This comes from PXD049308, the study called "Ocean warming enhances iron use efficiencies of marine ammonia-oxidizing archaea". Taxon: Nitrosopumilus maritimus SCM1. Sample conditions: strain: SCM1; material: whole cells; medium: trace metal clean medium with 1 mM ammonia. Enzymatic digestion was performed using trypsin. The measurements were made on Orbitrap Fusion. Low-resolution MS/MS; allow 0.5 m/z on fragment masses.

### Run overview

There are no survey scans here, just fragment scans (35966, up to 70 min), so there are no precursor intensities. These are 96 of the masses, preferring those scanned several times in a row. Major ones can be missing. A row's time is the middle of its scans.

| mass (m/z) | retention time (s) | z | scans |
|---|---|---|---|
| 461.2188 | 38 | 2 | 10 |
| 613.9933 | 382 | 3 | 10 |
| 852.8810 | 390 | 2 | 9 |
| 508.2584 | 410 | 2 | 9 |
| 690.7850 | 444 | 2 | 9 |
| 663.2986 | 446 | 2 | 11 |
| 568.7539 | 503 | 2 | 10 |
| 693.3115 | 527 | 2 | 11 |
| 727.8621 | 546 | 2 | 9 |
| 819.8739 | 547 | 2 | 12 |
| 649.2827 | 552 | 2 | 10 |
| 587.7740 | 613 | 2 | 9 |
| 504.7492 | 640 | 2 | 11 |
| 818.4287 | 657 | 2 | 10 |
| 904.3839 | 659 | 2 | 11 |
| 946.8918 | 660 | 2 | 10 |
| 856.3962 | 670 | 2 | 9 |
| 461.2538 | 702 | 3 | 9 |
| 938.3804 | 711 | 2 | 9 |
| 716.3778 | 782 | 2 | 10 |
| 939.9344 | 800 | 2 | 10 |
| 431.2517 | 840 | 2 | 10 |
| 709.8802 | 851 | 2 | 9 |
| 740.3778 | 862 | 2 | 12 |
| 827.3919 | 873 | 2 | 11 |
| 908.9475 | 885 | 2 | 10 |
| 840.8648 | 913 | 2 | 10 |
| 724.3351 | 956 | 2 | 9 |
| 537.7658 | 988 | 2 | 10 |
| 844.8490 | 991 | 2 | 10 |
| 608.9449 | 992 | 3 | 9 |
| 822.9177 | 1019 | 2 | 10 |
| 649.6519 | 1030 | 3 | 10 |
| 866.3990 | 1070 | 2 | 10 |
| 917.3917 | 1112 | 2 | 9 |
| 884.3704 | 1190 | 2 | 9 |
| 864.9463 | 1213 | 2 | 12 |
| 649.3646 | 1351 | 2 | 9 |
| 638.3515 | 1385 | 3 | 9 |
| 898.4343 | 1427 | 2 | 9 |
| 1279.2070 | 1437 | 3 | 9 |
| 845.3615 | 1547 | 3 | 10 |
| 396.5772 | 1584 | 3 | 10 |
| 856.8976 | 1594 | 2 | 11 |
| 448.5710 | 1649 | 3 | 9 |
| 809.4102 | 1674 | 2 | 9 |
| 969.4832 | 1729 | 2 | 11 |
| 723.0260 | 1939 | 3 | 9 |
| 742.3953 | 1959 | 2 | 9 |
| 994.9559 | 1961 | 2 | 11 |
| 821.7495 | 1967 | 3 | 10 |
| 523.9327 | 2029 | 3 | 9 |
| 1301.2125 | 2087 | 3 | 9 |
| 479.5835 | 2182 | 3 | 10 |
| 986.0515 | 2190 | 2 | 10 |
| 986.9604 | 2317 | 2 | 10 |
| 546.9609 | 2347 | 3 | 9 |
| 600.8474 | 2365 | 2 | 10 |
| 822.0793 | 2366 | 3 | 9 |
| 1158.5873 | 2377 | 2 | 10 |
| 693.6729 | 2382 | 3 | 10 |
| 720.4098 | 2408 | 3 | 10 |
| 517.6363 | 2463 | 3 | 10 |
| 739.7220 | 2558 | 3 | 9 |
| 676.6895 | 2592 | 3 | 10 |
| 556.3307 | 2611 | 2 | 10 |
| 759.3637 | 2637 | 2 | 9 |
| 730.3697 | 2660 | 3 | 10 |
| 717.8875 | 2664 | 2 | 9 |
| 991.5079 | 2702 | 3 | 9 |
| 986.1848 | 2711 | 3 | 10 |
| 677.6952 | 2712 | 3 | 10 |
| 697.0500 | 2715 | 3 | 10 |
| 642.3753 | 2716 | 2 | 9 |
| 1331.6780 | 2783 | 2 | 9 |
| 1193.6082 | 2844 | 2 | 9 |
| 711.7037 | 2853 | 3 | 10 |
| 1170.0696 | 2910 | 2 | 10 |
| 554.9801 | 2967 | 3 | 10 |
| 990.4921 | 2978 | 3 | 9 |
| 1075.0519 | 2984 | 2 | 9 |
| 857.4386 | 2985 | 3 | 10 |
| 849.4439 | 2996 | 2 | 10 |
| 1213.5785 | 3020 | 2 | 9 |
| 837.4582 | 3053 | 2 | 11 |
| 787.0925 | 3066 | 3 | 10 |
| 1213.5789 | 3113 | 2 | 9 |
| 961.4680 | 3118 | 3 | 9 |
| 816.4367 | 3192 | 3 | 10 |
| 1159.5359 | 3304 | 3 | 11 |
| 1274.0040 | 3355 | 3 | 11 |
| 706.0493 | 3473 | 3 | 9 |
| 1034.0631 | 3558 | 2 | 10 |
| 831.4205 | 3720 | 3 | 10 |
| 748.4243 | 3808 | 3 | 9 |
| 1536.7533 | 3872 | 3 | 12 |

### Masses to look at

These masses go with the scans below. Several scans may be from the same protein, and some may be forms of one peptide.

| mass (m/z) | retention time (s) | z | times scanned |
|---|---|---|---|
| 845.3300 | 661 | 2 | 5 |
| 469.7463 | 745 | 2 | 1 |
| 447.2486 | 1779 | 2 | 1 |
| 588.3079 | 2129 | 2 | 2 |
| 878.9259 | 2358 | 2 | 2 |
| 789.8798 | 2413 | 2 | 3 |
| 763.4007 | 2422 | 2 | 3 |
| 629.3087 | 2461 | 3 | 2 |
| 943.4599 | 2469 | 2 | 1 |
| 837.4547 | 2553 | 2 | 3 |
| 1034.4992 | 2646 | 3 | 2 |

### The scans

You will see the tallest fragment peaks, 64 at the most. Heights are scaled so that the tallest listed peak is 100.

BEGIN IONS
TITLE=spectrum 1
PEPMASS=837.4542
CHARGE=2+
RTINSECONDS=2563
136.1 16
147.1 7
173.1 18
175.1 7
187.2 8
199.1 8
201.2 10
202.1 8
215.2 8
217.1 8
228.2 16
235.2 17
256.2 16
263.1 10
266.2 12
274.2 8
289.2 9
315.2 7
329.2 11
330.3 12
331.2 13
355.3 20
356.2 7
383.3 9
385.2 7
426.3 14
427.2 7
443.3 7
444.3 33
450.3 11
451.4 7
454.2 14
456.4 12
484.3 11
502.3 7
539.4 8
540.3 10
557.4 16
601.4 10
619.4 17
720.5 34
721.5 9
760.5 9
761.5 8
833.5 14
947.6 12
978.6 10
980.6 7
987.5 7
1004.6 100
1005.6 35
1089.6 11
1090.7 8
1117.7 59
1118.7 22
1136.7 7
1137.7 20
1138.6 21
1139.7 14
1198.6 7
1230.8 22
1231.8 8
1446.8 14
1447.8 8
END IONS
Interpretation: INSELIGNLGNFINR
Estimated probability: 99%
Explained peaks:
1004.6: y9
1117.7: y10
1005.6: y9 iso1
720.5: y6
444.3: b4
1118.7: y10 iso1
1230.8: y11
228.2: b2
557.4: b5
426.3: b4-H2O
1446.8: y13
833.5: y7
947.6: y8
540.3: b5-NH3
721.5: y6 iso1
289.2: y2
1231.8: y11 iso1
1447.8: y13 iso1
539.4: b5-H2O
315.2: b3
987.5: y9-NH3
175.1: y1
385.2: y3-NH3

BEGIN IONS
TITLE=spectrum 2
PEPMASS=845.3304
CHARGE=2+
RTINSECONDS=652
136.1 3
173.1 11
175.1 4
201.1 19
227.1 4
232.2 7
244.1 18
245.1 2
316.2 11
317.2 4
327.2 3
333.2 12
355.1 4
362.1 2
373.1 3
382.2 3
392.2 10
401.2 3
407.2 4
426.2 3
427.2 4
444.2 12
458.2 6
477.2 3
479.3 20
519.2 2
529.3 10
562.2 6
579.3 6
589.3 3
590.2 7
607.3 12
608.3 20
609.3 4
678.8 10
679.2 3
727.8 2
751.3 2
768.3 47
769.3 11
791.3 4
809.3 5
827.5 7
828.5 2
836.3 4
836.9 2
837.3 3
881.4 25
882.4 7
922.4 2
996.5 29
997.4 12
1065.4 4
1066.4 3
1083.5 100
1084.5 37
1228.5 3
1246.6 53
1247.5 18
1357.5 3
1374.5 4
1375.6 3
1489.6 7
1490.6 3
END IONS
Interpretation: AEDQYSDLC[+57.0215]ESC[+57.0215]GR
Estimated probability: 99%
Explained peaks:
1083.5: y9
1246.6: y10
768.3: y6
1084.5: y9 iso1
996.5: y8
881.4: y7
479.3: y4
608.3: y5
201.1: b2
1247.5: y10 iso1
607.3: b5
997.4: y8 iso1
444.2: b4
769.3: y6 iso1
316.2: b3
173.1: a2
392.2: y3
678.8: y11-H2O^2
882.4: y7 iso1
232.2: y2
590.2: b5-NH3
1489.6: y12
579.3: a5
809.3: b7
836.3: precursor-H2O^2
609.3: y5 iso1
791.3: b7-H2O
1374.5: y11
427.2: b4-NH3
175.1: y1
1490.6: y12 iso1
1228.5: y10-H2O
136.1: imm. Y
1357.5: y11-NH3
1375.6: y11 iso1
589.3: b5-H2O
426.2: b4-H2O
751.3: y6-NH3
922.4: b8

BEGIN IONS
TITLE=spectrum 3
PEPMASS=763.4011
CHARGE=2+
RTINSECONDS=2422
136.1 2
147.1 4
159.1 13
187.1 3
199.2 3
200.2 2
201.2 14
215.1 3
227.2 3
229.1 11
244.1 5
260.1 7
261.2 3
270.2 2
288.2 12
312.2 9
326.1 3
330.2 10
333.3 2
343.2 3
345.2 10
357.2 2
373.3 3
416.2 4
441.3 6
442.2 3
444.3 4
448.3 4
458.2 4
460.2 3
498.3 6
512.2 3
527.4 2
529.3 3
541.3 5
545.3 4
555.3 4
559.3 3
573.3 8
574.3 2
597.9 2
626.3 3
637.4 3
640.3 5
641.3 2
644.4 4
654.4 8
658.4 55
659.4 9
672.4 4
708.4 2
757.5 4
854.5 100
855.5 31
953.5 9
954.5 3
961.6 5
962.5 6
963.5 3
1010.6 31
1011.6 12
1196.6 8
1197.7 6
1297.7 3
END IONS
Interpretation: DITWGVPVPLDDAK
Estimated probability: 99%
Explained peaks:
854.5: y8
658.4: y6
1010.6: y10
855.5: y8 iso1
201.2: a2 or y2-NH3
159.1: imm. W
1011.6: y10 iso1
229.1: b2
330.2: b3
659.4: y6 iso1
312.2: b3-H2O
953.5: y9
654.4: b6-H2O
573.3: b5
1196.6: y11
498.3: b4-H2O
1197.7: y11 iso1
640.3: y6-H2O
555.3: b5-H2O
757.5: y7
147.1: y1
545.3: a5
644.4: a6
448.3: y4
672.4: b6
1297.7: y12
954.5: y9 iso1
333.3: y3
574.3: b5 iso1

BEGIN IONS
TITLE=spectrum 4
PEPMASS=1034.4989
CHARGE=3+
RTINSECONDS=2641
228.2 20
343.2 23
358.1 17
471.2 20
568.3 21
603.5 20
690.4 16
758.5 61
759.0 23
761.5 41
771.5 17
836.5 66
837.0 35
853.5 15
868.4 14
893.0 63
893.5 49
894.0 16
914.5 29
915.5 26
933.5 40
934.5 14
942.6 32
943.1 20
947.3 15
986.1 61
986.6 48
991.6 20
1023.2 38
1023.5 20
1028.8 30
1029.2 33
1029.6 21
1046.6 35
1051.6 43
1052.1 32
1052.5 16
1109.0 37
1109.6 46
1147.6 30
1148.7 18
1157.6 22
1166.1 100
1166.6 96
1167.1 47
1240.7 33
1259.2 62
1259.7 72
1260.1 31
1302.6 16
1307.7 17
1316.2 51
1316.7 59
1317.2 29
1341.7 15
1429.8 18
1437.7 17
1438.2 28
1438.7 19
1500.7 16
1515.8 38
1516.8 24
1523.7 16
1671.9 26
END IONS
Interpretation: INDQNWNDMSVLGVSSGHTLGDASPLFAR
Estimated probability: 99%
Explained peaks:
1166.1: y23^2
836.5: y17^2
893.0: y18^2
1259.2: y24^2
758.5: y15^2
986.1: y20^2
1316.2: y25^2
1051.6: y21^2
761.5: y7
933.5: y9
1515.8: y15
1109.0: y22^2
1046.6: y10
942.6: y19^2
1147.6: y11
1671.9: y17
1516.8: y15 iso1
343.2: b3
568.3: b5-NH3
228.2: b2
603.5: y5
471.2: b4
1148.7: y11 iso1
1437.7: y27^2
771.5: b6
690.4: y6
1341.7: y13
934.5: y9 iso1
868.4: b7-NH3

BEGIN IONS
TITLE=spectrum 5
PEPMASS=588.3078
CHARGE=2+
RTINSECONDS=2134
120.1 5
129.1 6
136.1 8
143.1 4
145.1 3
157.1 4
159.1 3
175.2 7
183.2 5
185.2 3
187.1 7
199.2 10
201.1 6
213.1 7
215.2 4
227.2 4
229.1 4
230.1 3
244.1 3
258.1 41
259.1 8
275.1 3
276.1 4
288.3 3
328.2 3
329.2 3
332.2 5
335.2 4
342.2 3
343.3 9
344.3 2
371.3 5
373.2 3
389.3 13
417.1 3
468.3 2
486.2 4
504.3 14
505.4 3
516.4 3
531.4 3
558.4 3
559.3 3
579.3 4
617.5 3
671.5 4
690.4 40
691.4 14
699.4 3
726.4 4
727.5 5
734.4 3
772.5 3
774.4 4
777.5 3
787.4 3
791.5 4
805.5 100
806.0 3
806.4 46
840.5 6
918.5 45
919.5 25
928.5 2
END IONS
Interpretation: SGLIDWDITR
Estimated probability: 99%
Explained peaks:
805.5: y6
918.5: y7
258.1: b3
690.4: y5
919.5: y7 iso1
504.3: y4
691.4: y5 iso1
389.3: y3
343.3: a4
175.2: y1
276.1: y2
157.1: y1-H2O
159.1: imm. W
505.4: y4 iso1
145.1: b2
468.3: b5-H2O

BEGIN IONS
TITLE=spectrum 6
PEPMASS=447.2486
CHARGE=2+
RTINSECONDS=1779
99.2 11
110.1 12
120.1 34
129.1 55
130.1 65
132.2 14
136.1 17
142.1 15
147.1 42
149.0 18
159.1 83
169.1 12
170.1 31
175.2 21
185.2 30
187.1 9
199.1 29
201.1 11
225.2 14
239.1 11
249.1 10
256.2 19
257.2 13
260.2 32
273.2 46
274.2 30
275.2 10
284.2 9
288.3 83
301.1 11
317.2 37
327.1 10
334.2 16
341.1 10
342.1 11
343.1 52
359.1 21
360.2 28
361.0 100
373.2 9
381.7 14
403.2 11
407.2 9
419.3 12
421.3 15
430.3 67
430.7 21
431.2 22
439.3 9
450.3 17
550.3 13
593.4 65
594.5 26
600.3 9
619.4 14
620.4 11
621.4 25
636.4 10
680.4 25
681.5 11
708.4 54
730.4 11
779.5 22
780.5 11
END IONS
Interpretation: NWYIGLK
Estimated probability: 99%
Explained peaks:
159.1: imm. W
430.3: y4
593.4: y5
130.1: y1-NH3
129.1: y1-H2O
273.2: a2
147.1: y1
317.2: y3
260.2: y2
594.5: y5 iso1
779.5: y6
136.1: imm. Y
780.5: y6 iso1
301.1: b2
730.4: b6-NH3
284.2: b2-NH3

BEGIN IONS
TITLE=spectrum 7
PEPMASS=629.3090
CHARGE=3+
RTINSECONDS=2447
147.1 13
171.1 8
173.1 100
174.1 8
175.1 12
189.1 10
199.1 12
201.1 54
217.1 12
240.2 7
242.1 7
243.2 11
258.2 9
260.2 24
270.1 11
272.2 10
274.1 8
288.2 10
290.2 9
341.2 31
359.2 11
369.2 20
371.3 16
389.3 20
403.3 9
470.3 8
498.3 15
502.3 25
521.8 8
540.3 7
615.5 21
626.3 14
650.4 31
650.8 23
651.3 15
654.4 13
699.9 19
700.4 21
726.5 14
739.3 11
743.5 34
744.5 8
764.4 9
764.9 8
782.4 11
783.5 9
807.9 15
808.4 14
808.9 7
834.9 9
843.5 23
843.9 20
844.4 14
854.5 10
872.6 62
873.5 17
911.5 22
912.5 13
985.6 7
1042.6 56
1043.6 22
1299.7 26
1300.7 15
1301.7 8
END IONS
Interpretation: SLASEVGSLMEQNHLDR
Estimated probability: 99%
Explained peaks:
173.1: a2
1042.6: y8
201.1: b2
650.4: y11^2
341.2: b4-H2O
1299.7: y11
843.5: y15^2
1043.6: y8 iso1
911.5: y7
699.9: y12^2
807.9: y14^2
1300.7: y11 iso1
626.3: b7-H2O
912.5: y7 iso1
654.4: y5
175.1: y1
359.2: b4
782.4: y6
272.2: b3
290.2: y2
403.3: y3
764.4: y13^2 or y6-H2O
521.8: y8^2
470.3: b5-H2O
540.3: y4

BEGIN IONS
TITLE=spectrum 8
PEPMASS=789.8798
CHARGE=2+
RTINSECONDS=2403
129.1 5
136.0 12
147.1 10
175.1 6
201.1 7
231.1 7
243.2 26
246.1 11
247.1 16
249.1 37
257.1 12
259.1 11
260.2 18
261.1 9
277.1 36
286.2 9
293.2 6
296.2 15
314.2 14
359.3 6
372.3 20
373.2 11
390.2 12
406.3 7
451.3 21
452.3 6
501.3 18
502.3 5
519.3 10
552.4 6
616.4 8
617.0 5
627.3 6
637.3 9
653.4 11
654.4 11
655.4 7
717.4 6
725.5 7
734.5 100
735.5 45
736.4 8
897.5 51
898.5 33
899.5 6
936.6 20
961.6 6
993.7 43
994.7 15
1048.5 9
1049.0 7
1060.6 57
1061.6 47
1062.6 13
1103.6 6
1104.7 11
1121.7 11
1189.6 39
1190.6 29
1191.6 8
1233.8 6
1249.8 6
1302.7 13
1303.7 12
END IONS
Interpretation: EFLEYYPADYLR
Estimated probability: 99%
Explained peaks:
734.5: y6
1060.6: y8
897.5: y7
1061.6: y8 iso1
735.5: y6 iso1
1189.6: y9
249.1: a2
277.1: b2
898.5: y7 iso1
1190.6: y9 iso1
451.3: y3
372.3: b3-H2O
501.3: b4-H2O
1302.7: y10
390.2: b3
136.0: imm. Y
1303.7: y10 iso1
259.1: b2-H2O
654.4: a5
519.3: b4
637.3: y5
725.5: y11^2
175.1: y1
452.3: y3 iso1
717.4: y6-NH3

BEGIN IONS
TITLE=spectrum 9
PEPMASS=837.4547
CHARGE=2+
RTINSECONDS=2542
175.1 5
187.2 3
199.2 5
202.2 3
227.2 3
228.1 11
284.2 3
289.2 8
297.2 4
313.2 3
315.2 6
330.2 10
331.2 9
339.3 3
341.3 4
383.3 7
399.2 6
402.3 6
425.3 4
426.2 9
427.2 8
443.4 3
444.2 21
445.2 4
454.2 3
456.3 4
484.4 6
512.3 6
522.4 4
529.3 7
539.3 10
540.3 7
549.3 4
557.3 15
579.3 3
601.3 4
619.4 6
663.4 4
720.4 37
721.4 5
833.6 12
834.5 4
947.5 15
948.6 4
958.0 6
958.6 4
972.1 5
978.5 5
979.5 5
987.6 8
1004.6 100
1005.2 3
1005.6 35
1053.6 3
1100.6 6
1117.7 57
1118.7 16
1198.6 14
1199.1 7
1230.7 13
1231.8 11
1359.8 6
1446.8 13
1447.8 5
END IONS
Same precursor as scan 1 and at about the same time. Shared peaks include that scan's y2, y6, y7, y8, y9, y10, y11 and y13.
Interpretation: INSELIGNLGNFINR
Estimated probability: 99%
Explained peaks:
1004.6: y9
1117.7: y10
720.4: y6
444.2: b4
1118.7: y10 iso1
557.3: b5
947.5: y8
1230.7: y11
1446.8: y13
833.6: y7
228.1: b2
1231.8: y11 iso1
539.3: b5-H2O
426.2: b4-H2O
987.6: y9-NH3
289.2: y2
529.3: a5
402.3: y3
1359.8: y12
315.2: b3
1100.6: y10-NH3
1447.8: y13 iso1
721.4: y6 iso1
175.1: y1
549.3: y4
663.4: y5
445.2: b4 iso1
948.6: y8 iso1
834.5: y7 iso1
297.2: b3-H2O

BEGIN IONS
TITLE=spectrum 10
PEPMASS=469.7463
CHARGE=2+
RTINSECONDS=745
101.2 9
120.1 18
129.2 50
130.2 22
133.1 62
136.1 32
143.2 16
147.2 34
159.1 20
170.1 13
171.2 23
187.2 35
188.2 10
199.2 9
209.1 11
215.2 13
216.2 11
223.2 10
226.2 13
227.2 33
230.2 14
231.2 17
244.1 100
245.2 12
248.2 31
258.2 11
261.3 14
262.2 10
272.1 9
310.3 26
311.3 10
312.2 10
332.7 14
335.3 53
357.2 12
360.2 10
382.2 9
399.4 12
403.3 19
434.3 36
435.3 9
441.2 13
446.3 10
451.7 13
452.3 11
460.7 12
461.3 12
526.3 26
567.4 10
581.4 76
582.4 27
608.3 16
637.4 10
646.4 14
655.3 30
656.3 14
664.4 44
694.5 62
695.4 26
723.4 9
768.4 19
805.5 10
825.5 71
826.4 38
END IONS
Interpretation: LGIESEYK
Estimated probability: 99%
Explained peaks:
825.5: y7
129.2: y1-H2O
826.4: y7 iso1
147.2: y1
136.1: imm. Y
655.3: y5
310.3: y2
526.3: y4
171.2: b2
768.4: y6
143.2: a2
656.3: y5 iso1
460.7: precursor-H2O^2
637.4: y5-H2O

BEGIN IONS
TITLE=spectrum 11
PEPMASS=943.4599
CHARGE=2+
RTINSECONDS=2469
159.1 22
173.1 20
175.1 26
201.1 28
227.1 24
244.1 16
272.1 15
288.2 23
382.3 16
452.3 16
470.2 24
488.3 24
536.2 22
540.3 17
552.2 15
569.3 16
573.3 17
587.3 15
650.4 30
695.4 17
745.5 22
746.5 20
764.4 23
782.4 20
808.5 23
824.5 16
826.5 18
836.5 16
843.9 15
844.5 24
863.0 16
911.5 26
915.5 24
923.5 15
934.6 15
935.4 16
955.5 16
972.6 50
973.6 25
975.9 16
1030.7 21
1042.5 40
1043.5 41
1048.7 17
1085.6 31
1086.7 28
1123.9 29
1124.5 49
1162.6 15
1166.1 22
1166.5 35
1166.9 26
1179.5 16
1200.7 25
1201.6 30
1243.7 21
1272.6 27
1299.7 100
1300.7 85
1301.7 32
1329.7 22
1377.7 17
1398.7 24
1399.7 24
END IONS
The same neutral mass as scan 7, in a different charge state and at about the same time. Shared peaks include scan 7's b2, y1, y4, y6, y7, y8, y11 and y11^2.
Interpretation: SLASEVGSLMEQNHLDR
Estimated probability: 99%
Explained peaks:
1299.7: y11
1300.7: y11 iso1
1042.5: y8
650.4: y11^2
201.1: b2
175.1: y1
911.5: y7
1398.7: y12
470.2: b5-H2O
844.5: b9
1399.7: y12 iso1
488.3: b5
764.4: y13^2 or y6-H2O
1329.7: b13-NH3
173.1: a2
782.4: y6
826.5: b9-H2O
540.3: y4
569.3: b6-H2O
244.1: a3
934.6: precursor-H2O^2
272.1: b3 or y2-H2O
587.3: b6

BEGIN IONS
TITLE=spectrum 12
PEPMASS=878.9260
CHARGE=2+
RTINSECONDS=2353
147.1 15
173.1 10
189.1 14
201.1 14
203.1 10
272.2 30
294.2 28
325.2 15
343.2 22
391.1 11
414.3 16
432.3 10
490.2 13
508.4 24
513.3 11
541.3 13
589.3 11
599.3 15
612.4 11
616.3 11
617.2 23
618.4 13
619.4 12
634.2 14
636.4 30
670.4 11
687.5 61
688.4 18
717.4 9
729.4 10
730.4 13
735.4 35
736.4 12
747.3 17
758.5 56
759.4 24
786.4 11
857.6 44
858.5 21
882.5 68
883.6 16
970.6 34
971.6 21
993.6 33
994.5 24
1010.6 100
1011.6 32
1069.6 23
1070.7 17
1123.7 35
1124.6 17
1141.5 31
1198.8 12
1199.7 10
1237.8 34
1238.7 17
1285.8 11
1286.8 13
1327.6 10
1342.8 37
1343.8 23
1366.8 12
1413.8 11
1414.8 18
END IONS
Interpretation: TSSDENIQFVQDVFK
Estimated probability: 99%
Explained peaks:
1010.6: y8
882.5: y7
735.4: y6
1123.7: y9
1237.8: y10
993.6: y8-NH3
1011.6: y8 iso1
636.4: y5
294.2: y2
994.5: y8-NH3 iso1
508.4: y4
617.2: b6-NH3
747.3: b7
1238.7: y10 iso1
1124.6: y9 iso1
883.6: y7 iso1
147.1: y1
189.1: b2
634.2: b6
730.4: b7-NH3
736.4: y6 iso1
1366.8: y11
391.1: b4
616.3: b6-H2O
729.4: b7-H2O
717.4: y6-H2O

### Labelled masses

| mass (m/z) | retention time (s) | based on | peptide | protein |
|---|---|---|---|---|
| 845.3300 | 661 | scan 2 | AEDQYSDLC[+57.0215]ESC[+57.0215]GR | metG |
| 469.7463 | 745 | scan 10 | LGIESEYK | metG |
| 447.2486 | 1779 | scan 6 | NWYIGLK | metG |
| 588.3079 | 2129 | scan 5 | SGLIDWDITR | metG |
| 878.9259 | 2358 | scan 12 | TSSDENIQFVQDVFK | metG |
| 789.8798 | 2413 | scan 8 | EFLEYYPADYLR | metG |
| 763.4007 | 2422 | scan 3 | DITWGVPVPLDDAK | metG |
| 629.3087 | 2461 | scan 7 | SLASEVGSLMEQNHLDR | metG |
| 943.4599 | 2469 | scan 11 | SLASEVGSLMEQNHLDR | metG |
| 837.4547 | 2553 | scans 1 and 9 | INSELIGNLGNFINR | metG |
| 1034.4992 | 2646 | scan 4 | INDQNWNDMSVLGVSSGHTLGDASPLFAR | metG |

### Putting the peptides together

- Scans 1, 2, 3, 4, 5, 6, 7, 8, 9, 10, 11 and 12: 10 peptides of Methionine--tRNA ligase (metG, A9A2E8). These scans cover residues 96-110, 149-162, 222-245, 304-311, 334-352, 377-391, 423-439 and 506-534 of its 551 residues.